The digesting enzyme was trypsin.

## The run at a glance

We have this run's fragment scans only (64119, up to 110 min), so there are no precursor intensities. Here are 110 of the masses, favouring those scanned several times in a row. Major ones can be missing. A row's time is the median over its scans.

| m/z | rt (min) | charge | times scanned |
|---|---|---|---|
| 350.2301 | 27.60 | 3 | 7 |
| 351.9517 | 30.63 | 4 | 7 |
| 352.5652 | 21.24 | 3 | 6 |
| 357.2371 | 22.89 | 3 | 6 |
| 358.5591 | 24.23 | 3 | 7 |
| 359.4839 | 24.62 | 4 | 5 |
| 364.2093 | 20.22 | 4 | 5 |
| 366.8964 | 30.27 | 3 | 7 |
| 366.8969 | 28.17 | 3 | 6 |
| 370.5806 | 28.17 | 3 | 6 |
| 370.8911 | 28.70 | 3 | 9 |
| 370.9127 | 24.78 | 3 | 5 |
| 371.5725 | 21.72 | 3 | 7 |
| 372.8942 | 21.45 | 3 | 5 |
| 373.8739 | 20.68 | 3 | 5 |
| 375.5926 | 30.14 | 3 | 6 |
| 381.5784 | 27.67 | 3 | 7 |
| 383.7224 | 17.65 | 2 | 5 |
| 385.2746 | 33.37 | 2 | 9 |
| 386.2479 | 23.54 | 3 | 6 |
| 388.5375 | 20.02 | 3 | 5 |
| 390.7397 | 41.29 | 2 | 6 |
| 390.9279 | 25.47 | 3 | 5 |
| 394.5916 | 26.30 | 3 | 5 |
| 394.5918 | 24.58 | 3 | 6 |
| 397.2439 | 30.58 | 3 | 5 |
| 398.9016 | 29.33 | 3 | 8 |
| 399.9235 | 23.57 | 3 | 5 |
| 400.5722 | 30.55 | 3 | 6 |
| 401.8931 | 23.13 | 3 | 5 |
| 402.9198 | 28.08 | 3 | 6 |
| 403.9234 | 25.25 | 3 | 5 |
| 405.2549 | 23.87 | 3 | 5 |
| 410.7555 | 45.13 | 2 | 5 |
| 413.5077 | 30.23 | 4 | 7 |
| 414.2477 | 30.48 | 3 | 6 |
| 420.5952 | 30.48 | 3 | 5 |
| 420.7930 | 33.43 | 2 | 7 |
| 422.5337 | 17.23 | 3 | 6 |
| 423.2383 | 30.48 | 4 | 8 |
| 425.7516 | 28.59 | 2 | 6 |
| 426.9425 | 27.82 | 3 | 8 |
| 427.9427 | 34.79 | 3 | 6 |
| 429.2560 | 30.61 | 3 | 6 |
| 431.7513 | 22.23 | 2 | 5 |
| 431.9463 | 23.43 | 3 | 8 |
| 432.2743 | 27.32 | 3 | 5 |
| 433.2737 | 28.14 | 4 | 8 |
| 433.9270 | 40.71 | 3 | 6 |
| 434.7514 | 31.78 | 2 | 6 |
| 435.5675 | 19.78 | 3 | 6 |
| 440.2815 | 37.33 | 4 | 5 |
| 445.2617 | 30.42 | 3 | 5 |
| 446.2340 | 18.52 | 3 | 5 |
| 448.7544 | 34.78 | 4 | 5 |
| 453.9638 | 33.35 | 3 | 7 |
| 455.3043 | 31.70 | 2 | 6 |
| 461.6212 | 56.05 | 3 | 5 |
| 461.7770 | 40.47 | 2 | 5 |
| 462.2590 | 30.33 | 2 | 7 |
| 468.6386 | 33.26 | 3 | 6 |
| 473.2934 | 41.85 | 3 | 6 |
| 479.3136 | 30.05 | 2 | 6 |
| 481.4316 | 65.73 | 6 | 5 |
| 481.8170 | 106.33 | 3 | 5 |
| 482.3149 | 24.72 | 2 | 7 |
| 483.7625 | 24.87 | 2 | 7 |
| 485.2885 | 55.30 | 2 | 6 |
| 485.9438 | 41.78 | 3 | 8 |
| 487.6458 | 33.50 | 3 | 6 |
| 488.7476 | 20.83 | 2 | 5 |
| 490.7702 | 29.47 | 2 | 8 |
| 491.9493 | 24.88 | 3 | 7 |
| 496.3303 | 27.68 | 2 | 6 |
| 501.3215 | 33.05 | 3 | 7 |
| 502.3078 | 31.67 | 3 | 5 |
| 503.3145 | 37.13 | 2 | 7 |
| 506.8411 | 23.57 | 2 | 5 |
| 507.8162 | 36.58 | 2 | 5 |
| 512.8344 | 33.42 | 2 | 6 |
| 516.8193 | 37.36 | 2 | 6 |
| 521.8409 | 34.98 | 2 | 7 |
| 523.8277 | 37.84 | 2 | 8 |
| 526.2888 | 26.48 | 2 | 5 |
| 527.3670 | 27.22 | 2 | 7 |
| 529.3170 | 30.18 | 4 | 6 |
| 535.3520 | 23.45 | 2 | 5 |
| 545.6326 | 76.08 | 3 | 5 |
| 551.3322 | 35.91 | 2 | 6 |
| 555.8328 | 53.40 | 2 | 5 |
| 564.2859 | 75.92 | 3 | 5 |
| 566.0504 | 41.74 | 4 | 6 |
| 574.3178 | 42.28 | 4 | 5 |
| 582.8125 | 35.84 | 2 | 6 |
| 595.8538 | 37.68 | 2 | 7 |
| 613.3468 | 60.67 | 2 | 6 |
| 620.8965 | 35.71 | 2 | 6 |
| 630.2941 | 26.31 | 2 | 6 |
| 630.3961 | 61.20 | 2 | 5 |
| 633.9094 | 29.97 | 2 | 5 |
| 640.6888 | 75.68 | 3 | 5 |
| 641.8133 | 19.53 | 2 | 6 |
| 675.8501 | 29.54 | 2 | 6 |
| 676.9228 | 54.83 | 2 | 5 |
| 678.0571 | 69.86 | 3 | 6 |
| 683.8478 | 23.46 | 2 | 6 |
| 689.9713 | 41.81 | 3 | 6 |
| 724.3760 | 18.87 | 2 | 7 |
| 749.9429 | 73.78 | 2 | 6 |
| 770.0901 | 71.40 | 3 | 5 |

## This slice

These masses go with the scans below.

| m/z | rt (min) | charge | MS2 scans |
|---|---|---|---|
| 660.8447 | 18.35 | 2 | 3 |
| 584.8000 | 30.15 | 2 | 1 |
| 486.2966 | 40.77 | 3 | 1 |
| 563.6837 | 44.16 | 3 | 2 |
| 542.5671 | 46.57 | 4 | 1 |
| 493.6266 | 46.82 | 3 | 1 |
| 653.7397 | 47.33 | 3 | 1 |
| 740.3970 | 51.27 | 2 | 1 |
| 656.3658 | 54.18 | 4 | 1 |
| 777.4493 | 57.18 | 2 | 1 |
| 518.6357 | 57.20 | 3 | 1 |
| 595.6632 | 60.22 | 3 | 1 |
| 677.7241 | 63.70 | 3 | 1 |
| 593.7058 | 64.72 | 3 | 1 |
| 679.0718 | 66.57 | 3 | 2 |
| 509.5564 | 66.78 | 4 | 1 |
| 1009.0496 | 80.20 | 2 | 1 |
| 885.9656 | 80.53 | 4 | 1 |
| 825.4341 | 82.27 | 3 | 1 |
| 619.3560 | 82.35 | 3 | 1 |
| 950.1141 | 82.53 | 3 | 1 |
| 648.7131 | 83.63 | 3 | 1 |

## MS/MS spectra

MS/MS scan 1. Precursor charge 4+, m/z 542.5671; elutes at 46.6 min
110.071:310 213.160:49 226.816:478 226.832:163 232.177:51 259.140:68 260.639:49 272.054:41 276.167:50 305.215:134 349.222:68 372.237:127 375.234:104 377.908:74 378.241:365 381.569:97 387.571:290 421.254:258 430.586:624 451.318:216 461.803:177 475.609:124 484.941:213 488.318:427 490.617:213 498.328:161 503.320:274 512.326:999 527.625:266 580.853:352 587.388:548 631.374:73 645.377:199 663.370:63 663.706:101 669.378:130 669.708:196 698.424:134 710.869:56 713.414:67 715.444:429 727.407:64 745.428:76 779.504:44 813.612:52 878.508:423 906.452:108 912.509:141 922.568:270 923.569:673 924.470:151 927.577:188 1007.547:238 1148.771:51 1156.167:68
Suggested sequence: [+304.2071]-K[+304.2071]QGTHEYQVLVTR - very strong
Assignments: Imm-H = 110.071 | int(VL) = 213.160 | y2-NH3+ = 259.140 | y2+ = 276.167 | intact tag = 305.215 | y6-H2O++ = 349.222 | y3+ = 375.234 | b5+++ = 387.571 | b6+++ = 430.586 | b3++ = 461.803 | b7+++ = 484.941 | y4+ = 488.318 | b4-H2O++ = 503.320 | b4++ = 512.326 | b8+++ = 527.625 | b5++ = 580.853 | y5+ = 587.388 | b11+++ = 631.374 | b6++ = 645.377 | y6-NH3+ = 698.424 | y6+ = 715.444 | y7+ = 878.508 | y8+ = 1007.547

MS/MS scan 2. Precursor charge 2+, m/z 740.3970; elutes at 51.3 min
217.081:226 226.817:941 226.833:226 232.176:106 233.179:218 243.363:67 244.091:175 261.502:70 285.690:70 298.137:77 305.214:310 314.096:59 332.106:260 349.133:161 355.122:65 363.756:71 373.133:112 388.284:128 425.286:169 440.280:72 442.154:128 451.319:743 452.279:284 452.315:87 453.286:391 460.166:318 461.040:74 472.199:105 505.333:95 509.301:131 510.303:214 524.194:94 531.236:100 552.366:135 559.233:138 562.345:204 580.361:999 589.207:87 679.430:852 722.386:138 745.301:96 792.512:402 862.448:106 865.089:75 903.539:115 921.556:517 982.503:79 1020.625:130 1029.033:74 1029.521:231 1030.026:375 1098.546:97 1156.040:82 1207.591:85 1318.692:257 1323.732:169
Suggested sequence: SEDQVELVEK[+304.2071] - very strong
Assignments: b2+ = 217.081 | int(DQ) = 244.091 | intact tag = 305.214 | b3-H2O+ = 314.096 | b3+ = 332.106 | int(EDQ-H2O) = 355.122 | int(EDQ) = 373.133 | b4-H2O+ = 442.154 | y1+ = 451.319 | y5-H2O++ = 452.279 | b4+ = 460.166 | int(EDQV) = 472.199 | a5+ = 531.236 | b5+ = 559.233 | y2-H2O+ = 562.345 | y2+ = 580.361 | y3+ = 679.430 | y4+ = 792.512 | y5-H2O+ = 903.539 | y5+ = 921.556 | y6+ = 1020.625

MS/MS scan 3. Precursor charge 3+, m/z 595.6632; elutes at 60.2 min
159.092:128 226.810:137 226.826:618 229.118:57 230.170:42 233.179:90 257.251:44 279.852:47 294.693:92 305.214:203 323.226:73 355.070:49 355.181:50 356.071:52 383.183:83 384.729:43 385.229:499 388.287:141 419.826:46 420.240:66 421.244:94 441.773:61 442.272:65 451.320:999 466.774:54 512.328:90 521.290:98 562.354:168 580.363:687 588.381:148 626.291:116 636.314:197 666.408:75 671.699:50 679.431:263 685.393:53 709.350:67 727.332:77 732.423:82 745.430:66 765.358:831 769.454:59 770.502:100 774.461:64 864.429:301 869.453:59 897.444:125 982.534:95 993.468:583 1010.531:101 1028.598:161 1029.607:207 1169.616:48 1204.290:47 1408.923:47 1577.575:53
Compared with scan 2, the neutral mass is about 305.19 Da heavier. Shared peaks include that scan's y1+, y2+ and y3+. Moved by the same mass: scan 2's b4+ to 765.358, b5+ to 864.429.
Suggested sequence: [+304.2071]-SEDQ[+0.9840]VELVEK[+304.2071] - very strong
Assignments: int(Q[+0.9840]V) = 229.118 | intact tag = 305.214 | y1+ = 451.320 | b2+ = 521.290 | y2-H2O+ = 562.354 | y2+ = 580.363 | b3+ = 636.314 | y3+ = 679.431 | b4+ = 765.358 | b5+ = 864.429 | b6+ = 993.468

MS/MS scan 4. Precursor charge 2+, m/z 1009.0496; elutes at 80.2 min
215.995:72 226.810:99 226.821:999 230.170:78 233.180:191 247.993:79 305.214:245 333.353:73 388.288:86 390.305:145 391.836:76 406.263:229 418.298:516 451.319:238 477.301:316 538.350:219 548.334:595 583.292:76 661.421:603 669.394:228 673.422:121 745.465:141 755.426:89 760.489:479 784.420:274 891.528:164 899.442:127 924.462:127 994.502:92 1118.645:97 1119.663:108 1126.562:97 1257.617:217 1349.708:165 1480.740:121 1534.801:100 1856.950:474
Suggested sequence: [+304.2071]-TAALVMNIDDMSK[+304.2071] - very strong
Assignments: intact tag = 305.214 | b1+ = 406.263 | y1+ = 451.319 | b2+ = 477.301 | y2+ = 538.350 | b3+ = 548.334 | b4+ = 661.421 | y3+ = 669.394 | b5+ = 760.489 | y4+ = 784.420 | b6+ = 891.528 | y5+ = 899.442 | y6-H2O+ = 994.502 | b8+ = 1118.645 | y7+ = 1126.562 | y8+ = 1257.617

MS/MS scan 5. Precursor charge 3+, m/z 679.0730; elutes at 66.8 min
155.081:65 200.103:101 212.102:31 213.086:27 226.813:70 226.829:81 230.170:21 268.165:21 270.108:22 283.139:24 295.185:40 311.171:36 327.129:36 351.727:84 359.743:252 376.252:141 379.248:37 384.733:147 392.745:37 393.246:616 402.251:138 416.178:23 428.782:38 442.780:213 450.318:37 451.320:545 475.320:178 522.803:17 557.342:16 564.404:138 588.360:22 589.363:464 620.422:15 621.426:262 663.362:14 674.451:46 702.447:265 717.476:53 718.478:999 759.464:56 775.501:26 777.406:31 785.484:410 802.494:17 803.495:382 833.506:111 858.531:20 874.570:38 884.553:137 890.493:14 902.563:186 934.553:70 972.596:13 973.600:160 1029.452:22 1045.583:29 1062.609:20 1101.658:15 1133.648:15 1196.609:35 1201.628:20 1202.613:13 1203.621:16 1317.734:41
Suggested sequence: [+304.2071]-AVNLTVAQTDPGIK[+304.2071] - very strong
Assignments: int(PG) = 155.081 | int(AQ) = 200.103 | int(DP) = 213.086 | int(PGI) = 268.165 | int(DPG) = 270.108 | y4++ = 359.743 | b1+ = 376.252 | int(AQTD) = 416.178 | y1+ = 451.320 | b2+ = 475.320 | y7-H2O++ = 522.803 | y2+ = 564.404 | b3+ = 589.363 | y3+ = 621.426 | a4+ = 674.451 | b4+ = 702.447 | y4+ = 718.478 | a5+ = 775.501 | b5-H2O+ = 785.484 | b5+ = 803.495 | y5+ = 833.506 | a6+ = 874.570 | b6-H2O+ = 884.553 | b6+ = 902.563 | y6+ = 934.553 | b7+ = 973.600 | y7-NH3+ = 1045.583 | y7+ = 1062.609 | b8+ = 1101.658 | y8+ = 1133.648 | b10+ = 1317.734

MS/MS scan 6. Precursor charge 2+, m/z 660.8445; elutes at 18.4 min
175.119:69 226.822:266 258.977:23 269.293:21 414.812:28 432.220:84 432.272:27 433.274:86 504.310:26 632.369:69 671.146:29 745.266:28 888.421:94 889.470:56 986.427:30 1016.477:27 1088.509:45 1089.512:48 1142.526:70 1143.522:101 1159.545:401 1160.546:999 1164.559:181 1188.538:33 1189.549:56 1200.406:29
Suggested sequence: [+304.2071]-QAQQEQER - moderate
Assignments: y1+ = 175.119 | y3+ = 432.220 | b1+ = 433.274 | b2+ = 504.310 | b3+ = 632.369 | y7+ = 888.421 | b5+ = 889.470

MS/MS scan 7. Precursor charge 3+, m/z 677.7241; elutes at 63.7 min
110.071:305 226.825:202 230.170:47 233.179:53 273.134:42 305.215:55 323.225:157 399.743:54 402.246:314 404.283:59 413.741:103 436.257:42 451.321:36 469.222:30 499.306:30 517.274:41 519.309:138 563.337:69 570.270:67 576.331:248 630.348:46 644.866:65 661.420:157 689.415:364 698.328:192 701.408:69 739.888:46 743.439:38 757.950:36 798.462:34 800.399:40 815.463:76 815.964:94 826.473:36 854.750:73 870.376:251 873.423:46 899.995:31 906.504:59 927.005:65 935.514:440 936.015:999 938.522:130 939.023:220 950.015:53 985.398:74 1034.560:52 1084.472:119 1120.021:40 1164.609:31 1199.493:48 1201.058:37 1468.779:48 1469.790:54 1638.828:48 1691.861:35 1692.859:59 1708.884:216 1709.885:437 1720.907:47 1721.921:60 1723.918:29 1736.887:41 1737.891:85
Suggested sequence: [+304.2071]-MK[+304.2071]EQYLIDQVR - strong
Assignments: intact tag = 305.215 | y3+ = 402.246 | b1+ = 436.257 | b3++ = 499.306 | y4+ = 517.274 | b4++ = 563.337 | y5+ = 630.348 | b5++ = 644.866 | b6++ = 701.408 | y6+ = 743.439 | b7++ = 757.950 | y10++ = 798.462 | b8++ = 815.463 | b8++ 13C = 815.964 | y7+ = 906.504 | y8+ = 1034.560

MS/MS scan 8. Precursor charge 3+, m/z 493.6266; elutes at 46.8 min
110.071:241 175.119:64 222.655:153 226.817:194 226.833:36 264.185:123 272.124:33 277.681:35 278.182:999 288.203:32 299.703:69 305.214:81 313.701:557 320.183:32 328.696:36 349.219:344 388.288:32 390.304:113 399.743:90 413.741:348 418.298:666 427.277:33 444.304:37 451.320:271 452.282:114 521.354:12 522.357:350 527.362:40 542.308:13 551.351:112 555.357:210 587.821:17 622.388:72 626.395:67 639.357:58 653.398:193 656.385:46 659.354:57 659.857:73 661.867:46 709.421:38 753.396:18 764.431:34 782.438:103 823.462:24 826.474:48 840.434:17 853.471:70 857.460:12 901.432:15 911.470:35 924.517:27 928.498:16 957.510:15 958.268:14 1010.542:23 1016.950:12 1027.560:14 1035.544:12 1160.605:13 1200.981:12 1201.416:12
Suggested sequence: [+304.2071]-IHAAEMAK[+304.2071] - very strong
Assignments: Imm-H = 110.071 | int(AAE) = 272.124 | b2++ = 278.182 | intact tag = 305.214 | b3++ = 313.701 | b4++ = 349.219 | a1+ = 390.304 | b5++ = 413.741 | b1+ = 418.298 | y1+ = 451.320 | y2+ = 522.357 | a2+ = 527.362 | b2+ = 555.357 | b3+ = 626.395 | y3+ = 653.398 | y4-H2O+ = 764.431 | y4+ = 782.438 | b5+ = 826.474 | y5+ = 853.471 | y6+ = 924.517 | b6+ = 957.510 | b7-H2O+ = 1010.542
Probably mixed in: [+304.2071]-FVASNPDIRR, charge 3, m/z 493.62; its peaks: y1+ = 175.119 | y3+ = 444.304 | b2+ = 551.351 | b3+ = 622.388 | y5+ = 656.385 | b4+ = 709.421 | b5+ = 823.462 | y7+ = 857.460 | y8+ = 928.498 | y9+ = 1027.560 | b7+ = 1035.544

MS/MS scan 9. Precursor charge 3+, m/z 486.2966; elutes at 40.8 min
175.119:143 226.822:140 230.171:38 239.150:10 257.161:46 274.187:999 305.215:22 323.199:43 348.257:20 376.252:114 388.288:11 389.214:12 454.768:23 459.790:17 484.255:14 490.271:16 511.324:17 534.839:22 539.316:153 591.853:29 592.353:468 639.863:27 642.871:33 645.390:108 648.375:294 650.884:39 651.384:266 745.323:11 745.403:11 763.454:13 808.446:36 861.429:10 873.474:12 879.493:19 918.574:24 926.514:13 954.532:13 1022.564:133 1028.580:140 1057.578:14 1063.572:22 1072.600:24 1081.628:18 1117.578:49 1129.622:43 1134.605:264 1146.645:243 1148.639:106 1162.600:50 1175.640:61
Suggested sequence: [+304.2071]-AYPK[+304.2071]DVR - very strong
Assignments: y1+ = 175.119 | y2-NH3+ = 257.161 | y2+ = 274.187 | intact tag = 305.215 | a1+ = 348.257 | b1+ = 376.252 | y3+ = 389.214 | y5++ = 459.790 | a2+ = 511.324 | b4++ = 534.839 | b2+ = 539.316 | b5++ = 592.353 | int(PK[+304.2071]D) = 645.390 | y5+ = 918.574 | y6+ = 1081.628

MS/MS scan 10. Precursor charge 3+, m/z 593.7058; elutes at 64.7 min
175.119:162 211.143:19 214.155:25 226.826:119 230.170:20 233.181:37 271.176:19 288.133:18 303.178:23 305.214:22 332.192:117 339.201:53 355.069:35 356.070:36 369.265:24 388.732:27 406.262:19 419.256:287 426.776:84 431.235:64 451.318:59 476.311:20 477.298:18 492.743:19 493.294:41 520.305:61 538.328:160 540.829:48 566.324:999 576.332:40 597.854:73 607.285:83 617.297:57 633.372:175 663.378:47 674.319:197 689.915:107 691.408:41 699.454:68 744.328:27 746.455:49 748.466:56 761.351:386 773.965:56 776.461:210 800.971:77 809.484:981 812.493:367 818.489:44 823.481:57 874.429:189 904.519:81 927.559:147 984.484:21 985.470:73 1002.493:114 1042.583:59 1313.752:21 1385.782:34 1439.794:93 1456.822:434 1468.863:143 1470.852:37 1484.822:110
Suggested sequence: [+304.2071]-K[+304.2071]DVENALLIR - strong
Assignments: y1+ = 175.119 | y2-NH3+ = 271.176 | intact tag = 305.214 | b1++ = 369.265 | b2++ = 426.776 | b3++ = 476.311 | b4++ = 540.829 | b5++ = 597.854 | b6++ = 633.372 | b7++ = 689.915 | y6+ = 699.454 | b8++ = 746.455 | y8+ = 927.559 | y9+ = 1042.583
Probably mixed in: [+304.2071]-NFPIQLSGGEQQR, charge 3, m/z 593.32; its peaks: y2+ = 303.178 | y3+ = 431.235 | b2+ = 566.324 | y5+ = 617.297 | b3+ = 663.378 | y6+ = 674.319 | y7+ = 761.351 | b4+ = 776.461 | b5+ = 904.519 | y9+ = 1002.493

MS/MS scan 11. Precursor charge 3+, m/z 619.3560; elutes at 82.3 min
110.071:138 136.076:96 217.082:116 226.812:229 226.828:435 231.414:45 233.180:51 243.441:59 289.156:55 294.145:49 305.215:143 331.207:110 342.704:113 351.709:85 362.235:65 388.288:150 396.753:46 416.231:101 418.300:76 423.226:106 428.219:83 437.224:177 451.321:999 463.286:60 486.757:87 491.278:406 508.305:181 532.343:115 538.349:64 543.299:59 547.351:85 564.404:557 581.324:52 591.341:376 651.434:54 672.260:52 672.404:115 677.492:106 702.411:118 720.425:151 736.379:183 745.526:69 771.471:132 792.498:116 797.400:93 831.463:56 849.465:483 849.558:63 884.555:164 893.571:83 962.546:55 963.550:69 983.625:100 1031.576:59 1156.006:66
Suggested sequence: [+304.2071]-GTN[+0.9840]ASHVLVLIDGVR - strong
Assignments: Imm-H = 110.071 | intact tag = 305.215 | y3+ = 331.207 | b1+ = 362.235 | b6++ = 437.224 | b2+ = 463.286 | b7++ = 486.757 | b8++ = 543.299 | y6+ = 672.404 | b5+ = 736.379 | y7+ = 771.471 | y8+ = 884.555 | y9+ = 983.625

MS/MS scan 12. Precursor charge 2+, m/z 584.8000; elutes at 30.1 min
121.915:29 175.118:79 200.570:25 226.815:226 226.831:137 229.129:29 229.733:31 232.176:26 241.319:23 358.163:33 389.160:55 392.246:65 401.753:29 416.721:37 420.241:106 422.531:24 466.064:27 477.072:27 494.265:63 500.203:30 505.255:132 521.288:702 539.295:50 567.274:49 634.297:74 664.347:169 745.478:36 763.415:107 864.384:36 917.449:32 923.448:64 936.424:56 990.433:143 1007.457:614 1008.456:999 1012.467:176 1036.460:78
Suggested sequence: [+304.2071]-TEEVC[+57.0215]AR - very strong
Assignments: y1+ = 175.118 | y2-NH3+ = 229.129 | y3-NH3+ = 389.160 | y4+ = 505.255 | y5+ = 634.297 | b3+ = 664.347 | b4+ = 763.415 | b5+ = 923.448

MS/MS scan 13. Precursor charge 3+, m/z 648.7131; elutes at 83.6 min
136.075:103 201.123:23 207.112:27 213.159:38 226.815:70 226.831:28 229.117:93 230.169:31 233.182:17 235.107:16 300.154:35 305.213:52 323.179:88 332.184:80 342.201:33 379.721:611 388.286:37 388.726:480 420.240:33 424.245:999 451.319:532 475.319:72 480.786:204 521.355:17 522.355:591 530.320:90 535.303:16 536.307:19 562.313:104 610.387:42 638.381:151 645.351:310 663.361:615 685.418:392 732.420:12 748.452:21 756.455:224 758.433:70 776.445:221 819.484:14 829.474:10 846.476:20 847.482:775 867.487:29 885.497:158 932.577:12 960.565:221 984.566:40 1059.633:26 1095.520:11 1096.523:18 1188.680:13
Suggested sequence: [+304.2071]-DAATIALVEAYAK[+304.2071] - very strong
Assignments: Imm-Y = 136.075 | int(VE-CO) = 201.123 | int(AY-CO) = 207.112 | int(LV) = 213.159 | int(VE) = 229.117 | int(AY) = 235.107 | int(VEA) = 300.154 | intact tag = 305.213 | int(LVE) = 342.201 | b1+ = 420.240 | y1+ = 451.319 | y2+ = 522.355 | b3+ = 562.313 | b4-H2O+ = 645.351 | b4+ = 663.361 | y3+ = 685.418 | a5+ = 748.452 | y4+ = 756.455 | b5-H2O+ = 758.433 | b5+ = 776.445 | a6+ = 819.484 | b6-H2O+ = 829.474 | b6+ = 847.482 | y5-H2O+ = 867.487 | y5+ = 885.497 | a7+ = 932.577 | b7+ = 960.565 | y6+ = 984.566 | b8+ = 1059.633 | b9+ = 1188.680

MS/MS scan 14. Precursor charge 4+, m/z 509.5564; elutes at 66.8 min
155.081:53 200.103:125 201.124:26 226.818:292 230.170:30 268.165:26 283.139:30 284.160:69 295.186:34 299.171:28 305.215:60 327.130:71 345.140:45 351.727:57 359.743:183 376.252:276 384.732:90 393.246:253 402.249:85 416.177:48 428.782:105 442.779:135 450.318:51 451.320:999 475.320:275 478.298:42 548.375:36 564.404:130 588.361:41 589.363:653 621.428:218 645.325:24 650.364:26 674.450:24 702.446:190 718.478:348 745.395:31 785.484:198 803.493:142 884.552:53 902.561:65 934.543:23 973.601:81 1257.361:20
Same neutral mass as scan 5, in a different charge state and at about the same time. Recurring here: that scan's b5+, b6+, b7+, y1+, y2+, y3+, y4+ and y4++.
Suggested sequence: [+304.2071]-AVNLTVAQTDPGIK[+304.2071] - very strong
Assignments: int(PG) = 155.081 | int(AQ) = 200.103 | int(TV) = 201.124 | int(PGI) = 268.165 | int(VAQ) = 299.171 | intact tag = 305.215 | int(QTD-H2O) = 327.130 | int(QTD) = 345.140 | y4++ = 359.743 | b1+ = 376.252 | int(AQTD) = 416.177 | y1+ = 451.320 | b2+ = 475.320 | y2+ = 564.404 | b3+ = 589.363 | y3+ = 621.428 | a4+ = 674.450 | b4+ = 702.446 | y4+ = 718.478 | b5-H2O+ = 785.484 | b5+ = 803.493 | b6-H2O+ = 884.552 | b6+ = 902.561 | b7+ = 973.601

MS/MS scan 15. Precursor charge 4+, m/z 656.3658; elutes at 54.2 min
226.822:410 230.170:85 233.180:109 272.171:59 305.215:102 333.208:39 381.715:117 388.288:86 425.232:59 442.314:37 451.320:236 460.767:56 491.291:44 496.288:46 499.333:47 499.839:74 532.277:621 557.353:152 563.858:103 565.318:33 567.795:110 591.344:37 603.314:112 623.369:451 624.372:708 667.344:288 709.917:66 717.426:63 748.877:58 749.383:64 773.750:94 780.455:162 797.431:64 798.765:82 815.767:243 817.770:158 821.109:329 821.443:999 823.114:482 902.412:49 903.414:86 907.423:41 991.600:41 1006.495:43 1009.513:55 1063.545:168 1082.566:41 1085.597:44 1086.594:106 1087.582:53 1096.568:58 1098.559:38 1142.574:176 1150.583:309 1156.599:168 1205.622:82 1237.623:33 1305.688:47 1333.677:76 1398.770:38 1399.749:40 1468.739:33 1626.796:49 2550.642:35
Suggested sequence: [+304.2071]-WRDSVDAAQYENK[+304.2071]K[+304.2071] - very strong
Assignments: intact tag = 305.215 | b3++ = 381.715 | b4++ = 425.232 | y2++ = 442.314 | y1+ = 451.320 | b1+ = 491.291 | y3++ = 499.333 | b6++ = 532.277 | y4++ = 563.858 | b7++ = 567.795 | b8++ = 603.314 | b9++ = 667.344 | b10++ = 748.877 | b10++ 13C = 749.383 | y8++ = 780.455 | b6+ = 1063.545 | b8+ = 1205.622 | a9+ = 1305.688 | b9+ = 1333.677

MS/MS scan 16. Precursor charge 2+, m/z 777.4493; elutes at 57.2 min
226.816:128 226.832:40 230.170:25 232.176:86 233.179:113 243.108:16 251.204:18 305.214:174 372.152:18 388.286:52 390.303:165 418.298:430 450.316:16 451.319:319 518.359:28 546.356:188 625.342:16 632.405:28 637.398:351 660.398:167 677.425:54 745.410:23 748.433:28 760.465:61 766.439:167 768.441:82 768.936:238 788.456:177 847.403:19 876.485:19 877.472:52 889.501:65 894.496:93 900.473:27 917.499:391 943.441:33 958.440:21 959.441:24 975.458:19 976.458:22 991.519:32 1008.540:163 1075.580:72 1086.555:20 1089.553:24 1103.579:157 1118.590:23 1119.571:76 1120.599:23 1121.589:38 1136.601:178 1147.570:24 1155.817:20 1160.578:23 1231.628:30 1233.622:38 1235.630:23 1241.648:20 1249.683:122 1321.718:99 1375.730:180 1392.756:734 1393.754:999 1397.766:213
Suggested sequence: [+304.2071]-LQNQEWK[+304.2071] - very strong
Assignments: int(QN) = 243.108 | intact tag = 305.214 | int(NQE) = 372.152 | a1+ = 390.303 | b1+ = 418.298 | y1+ = 451.319 | a2+ = 518.359 | b2+ = 546.356 | a3+ = 632.405 | y2+ = 637.398 | b3+ = 660.398 | y3-H2O+ = 748.433 | a4+ = 760.465 | y3+ = 766.439 | parent-H2O++ = 768.441 | parent-NH3++ = 768.936 | b4+ = 788.456 | y4-H2O+ = 876.485 | y4-NH3+ = 877.472 | a5+ = 889.501 | y4+ = 894.496 | b5-NH3+ = 900.473 | b5+ = 917.499 | y5-NH3+ = 991.519 | y5+ = 1008.540 | a6+ = 1075.580 | b6-NH3+ = 1086.555 | b6+ = 1103.579 | y6-H2O+ = 1118.590 | y6-NH3+ = 1119.571 | y6+ = 1136.601

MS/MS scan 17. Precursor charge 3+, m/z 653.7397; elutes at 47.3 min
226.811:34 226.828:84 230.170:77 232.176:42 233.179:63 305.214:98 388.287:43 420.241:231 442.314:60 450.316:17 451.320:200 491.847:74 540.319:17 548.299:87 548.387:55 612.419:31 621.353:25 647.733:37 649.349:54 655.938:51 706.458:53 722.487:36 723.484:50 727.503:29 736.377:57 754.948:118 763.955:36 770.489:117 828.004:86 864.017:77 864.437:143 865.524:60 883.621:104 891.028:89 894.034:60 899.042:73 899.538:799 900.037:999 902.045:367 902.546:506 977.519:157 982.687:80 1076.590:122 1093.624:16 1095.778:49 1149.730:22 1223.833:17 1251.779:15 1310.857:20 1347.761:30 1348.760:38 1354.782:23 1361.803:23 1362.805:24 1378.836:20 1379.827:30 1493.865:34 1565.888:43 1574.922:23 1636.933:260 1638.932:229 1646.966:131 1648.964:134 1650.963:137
Suggested sequence: [+304.2071]-DQTSQIVK[+304.2071]K[+304.2071] - very strong
Assignments: intact tag = 305.214 | b1+ = 420.241 | y2++ = 442.314 | y1+ = 451.320 | y3++ = 491.847 | b2+ = 548.299 | y4++ = 548.387 | y5++ = 612.419 | a3+ = 621.353 | parent-H2O+++ = 647.733 | b3+ = 649.349 | y6++ = 655.938 | y7++ = 706.458 | b4+ = 736.377 | b8++ = 754.948 | y8++ = 770.489 | b5+ = 864.437 | y2+ = 883.621 | b6+ = 977.519 | y3+ = 982.687 | b7+ = 1076.590 | y4+ = 1095.778 | y5+ = 1223.833 | y6+ = 1310.857

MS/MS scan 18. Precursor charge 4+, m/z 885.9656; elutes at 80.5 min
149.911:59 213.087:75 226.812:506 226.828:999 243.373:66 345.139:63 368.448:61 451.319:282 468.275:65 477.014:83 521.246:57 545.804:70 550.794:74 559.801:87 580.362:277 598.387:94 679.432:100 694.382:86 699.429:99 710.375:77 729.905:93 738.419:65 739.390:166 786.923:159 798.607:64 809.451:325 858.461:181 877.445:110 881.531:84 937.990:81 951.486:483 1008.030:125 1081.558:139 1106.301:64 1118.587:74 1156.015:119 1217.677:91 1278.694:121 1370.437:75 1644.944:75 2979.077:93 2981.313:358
Suggested sequence: [+304.2071]-NSGFIASHVGLAGGAEEIFTPEGNTTVEK[+304.2071] - strong or [+304.2071]-NSGFIASHVGLAGGAEEIFTPDANTTVEK[+304.2071] - very weak
Assignments (first sequence): y1+ = 451.319 | b8-H2O++ = 550.794 | b8++ = 559.801 | y2+ = 580.362 | y3+ = 679.432 | b11++ = 694.382 | b4+ = 710.375 | b12++ = 729.905 | b14++ = 786.923 | y5+ = 881.531 | b17++ = 951.486 | b18++ = 1008.030 | b19++ = 1081.558 | b8+ = 1118.587 | b9+ = 1217.677 | y9+ = 1278.694

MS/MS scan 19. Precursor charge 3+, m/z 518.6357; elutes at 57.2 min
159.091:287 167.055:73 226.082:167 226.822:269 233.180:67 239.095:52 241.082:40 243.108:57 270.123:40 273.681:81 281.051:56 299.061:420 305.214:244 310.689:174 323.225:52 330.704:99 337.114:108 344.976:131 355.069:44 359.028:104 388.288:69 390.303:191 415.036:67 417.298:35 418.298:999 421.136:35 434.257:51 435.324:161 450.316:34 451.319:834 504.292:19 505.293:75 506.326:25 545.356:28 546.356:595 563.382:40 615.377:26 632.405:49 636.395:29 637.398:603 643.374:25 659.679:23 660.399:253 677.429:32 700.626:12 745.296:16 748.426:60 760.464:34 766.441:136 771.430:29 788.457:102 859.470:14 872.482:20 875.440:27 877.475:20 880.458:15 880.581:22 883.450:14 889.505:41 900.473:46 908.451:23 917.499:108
Same neutral mass as scan 16, at another charge and at about the same time. Recurring here: scan 16's b1+, b2+, b3+, b4+, b5+, y1+, y2+ and y3+.
Suggested sequence: [+304.2071]-LQNQEWK[+304.2071] - very strong
Assignments: Imm-W = 159.091 | int(QN) = 243.108 | intact tag = 305.214 | y2-NH3++ = 310.689 | a1+ = 390.303 | b1+ = 418.298 | y1+ = 451.319 | b2+ = 546.356 | a3+ = 632.405 | y2+ = 637.398 | b3-NH3+ = 643.374 | b3+ = 660.399 | y3-H2O+ = 748.426 | a4+ = 760.464 | y3+ = 766.441 | b4-NH3+ = 771.430 | b4+ = 788.457 | y4-NH3+ = 877.475 | a5+ = 889.505 | b5-NH3+ = 900.473 | b5+ = 917.499

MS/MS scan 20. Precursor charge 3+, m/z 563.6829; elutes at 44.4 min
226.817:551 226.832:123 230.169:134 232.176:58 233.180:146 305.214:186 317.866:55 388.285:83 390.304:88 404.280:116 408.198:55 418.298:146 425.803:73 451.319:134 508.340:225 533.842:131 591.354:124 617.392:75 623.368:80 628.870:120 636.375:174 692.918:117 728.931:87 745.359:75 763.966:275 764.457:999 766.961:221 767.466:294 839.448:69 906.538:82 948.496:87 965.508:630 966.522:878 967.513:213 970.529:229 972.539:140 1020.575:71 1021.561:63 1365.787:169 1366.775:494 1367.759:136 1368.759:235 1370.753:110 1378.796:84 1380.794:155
Suggested sequence: [+304.2071]-IK[+304.2071]TDDGK[+304.2071] - strong
Assignments: intact tag = 305.214 | a1+ = 390.304 | b1+ = 418.298 | b2++ = 425.803 | y1+ = 451.319 | y2+ = 508.340 | b4++ = 533.842 | b5++ = 591.354 | y3+ = 623.368 | y6++ = 636.375 | y5+ = 839.448

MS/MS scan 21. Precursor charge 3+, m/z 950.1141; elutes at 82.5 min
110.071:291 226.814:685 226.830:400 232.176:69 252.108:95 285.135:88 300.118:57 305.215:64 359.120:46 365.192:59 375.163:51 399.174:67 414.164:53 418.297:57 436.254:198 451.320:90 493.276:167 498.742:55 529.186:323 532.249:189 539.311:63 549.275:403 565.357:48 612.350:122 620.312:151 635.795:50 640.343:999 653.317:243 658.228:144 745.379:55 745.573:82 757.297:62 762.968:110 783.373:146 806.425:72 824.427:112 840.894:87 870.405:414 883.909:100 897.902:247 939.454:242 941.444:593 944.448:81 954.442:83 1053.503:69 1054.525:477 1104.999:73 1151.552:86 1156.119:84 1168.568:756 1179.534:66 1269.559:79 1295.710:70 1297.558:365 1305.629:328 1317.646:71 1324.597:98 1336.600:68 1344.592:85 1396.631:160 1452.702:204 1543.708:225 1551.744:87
Suggested sequence: [+304.2071]-MGFPSDGGDEVFHNLASYAPNYR - very strong
Assignments: Imm-H = 110.071 | int(HN) = 252.108 | int(FH) = 285.135 | int(PSD) = 300.118 | intact tag = 305.215 | int(GGDE) = 359.120 | int(HNL) = 365.192 | int(PNY) = 375.163 | int(FHN) = 399.174 | b1+ = 436.254 | b2+ = 493.276 | int(PSDGGD) = 529.186 | y4-NH3+ = 532.249 | y4+ = 549.275 | a3+ = 612.350 | y5+ = 620.312 | b3+ = 640.343 | y11++ = 653.317 | y6+ = 783.373 | b5-H2O+ = 806.425 | b5+ = 824.427 | y7+ = 870.405 | b14++ = 897.902 | b6+ = 939.454 | y8+ = 941.444 | parent-NH3+++ = 944.448 | b15++ = 954.442 | b8+ = 1053.503 | y9+ = 1054.525 | y20++ = 1104.999 | y10-NH3+ = 1151.552 | y10+ = 1168.568 | b10+ = 1297.558 | y11+ = 1305.629 | b11+ = 1396.631 | y12+ = 1452.702 | b12+ = 1543.708 | y13+ = 1551.744

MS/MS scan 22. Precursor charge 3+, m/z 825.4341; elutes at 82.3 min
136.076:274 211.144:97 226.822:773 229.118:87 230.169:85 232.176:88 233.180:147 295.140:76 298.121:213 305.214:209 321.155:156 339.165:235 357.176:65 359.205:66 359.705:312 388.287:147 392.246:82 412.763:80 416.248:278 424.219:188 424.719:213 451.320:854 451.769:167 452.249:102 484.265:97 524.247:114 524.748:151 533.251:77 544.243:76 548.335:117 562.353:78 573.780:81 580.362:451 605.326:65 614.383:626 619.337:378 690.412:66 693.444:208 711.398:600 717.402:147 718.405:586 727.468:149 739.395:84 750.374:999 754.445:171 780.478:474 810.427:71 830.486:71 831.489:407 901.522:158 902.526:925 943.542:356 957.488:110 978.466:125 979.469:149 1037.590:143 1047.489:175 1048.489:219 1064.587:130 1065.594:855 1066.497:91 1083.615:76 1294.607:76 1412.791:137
Suggested sequence: [+304.2071]-SWGDPMSVEVSGNPLYK[+304.2071] - strong
Assignments: Imm-Y = 136.076 | intact tag = 305.214 | b1+ = 392.246 | y4++ = 412.763 | y1+ = 451.320 | int(PMSVE) = 544.243 | y2+ = 614.383 | y3+ = 727.468 | b4+ = 750.374 | b6+ = 978.466 | b6+ 13C = 979.469 | b7-H2O+ = 1047.489 | b7-H2O+ 13C = 1048.489 | y7-NH3+ = 1065.594

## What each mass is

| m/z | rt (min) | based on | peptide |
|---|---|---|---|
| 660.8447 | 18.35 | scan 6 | [+304.2071]-QAQQEQER (uncertain) |
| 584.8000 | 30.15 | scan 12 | [+304.2071]-TEEVC[+57.0215]AR |
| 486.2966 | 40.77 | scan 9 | [+304.2071]-AYPK[+304.2071]DVR |
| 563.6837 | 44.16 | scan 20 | [+304.2071]-IK[+304.2071]TDDGK[+304.2071] |
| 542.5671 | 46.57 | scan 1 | [+304.2071]-K[+304.2071]QGTHEYQVLVTR |
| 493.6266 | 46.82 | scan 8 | [+304.2071]-IHAAEMAK[+304.2071] |
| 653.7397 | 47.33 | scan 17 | [+304.2071]-DQTSQIVK[+304.2071]K[+304.2071] |
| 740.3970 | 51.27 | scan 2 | SEDQVELVEK[+304.2071] |
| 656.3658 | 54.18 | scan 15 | [+304.2071]-WRDSVDAAQYENK[+304.2071]K[+304.2071] |
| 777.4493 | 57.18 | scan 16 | [+304.2071]-LQNQEWK[+304.2071] |
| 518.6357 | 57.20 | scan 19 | [+304.2071]-LQNQEWK[+304.2071] |
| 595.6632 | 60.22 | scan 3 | [+304.2071]-SEDQ[+0.9840]VELVEK[+304.2071] |
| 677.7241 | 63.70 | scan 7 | [+304.2071]-MK[+304.2071]EQYLIDQVR |
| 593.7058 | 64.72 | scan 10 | [+304.2071]-K[+304.2071]DVENALLIR |
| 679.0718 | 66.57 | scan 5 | [+304.2071]-AVNLTVAQTDPGIK[+304.2071] |
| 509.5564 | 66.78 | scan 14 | [+304.2071]-AVNLTVAQTDPGIK[+304.2071] |
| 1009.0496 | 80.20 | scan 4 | [+304.2071]-TAALVMNIDDMSK[+304.2071] |
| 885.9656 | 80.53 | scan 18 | [+304.2071]-NSGFIASHVGLAGGAEEIFTPEGNTTVEK[+304.2071] |
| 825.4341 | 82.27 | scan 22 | [+304.2071]-SWGDPMSVEVSGNPLYK[+304.2071] |
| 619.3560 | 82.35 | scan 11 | [+304.2071]-GTN[+0.9840]ASHVLVLIDGVR |
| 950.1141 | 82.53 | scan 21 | [+304.2071]-MGFPSDGGDEVFHNLASYAPNYR |
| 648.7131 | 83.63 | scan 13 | [+304.2071]-DAATIALVEAYAK[+304.2071] |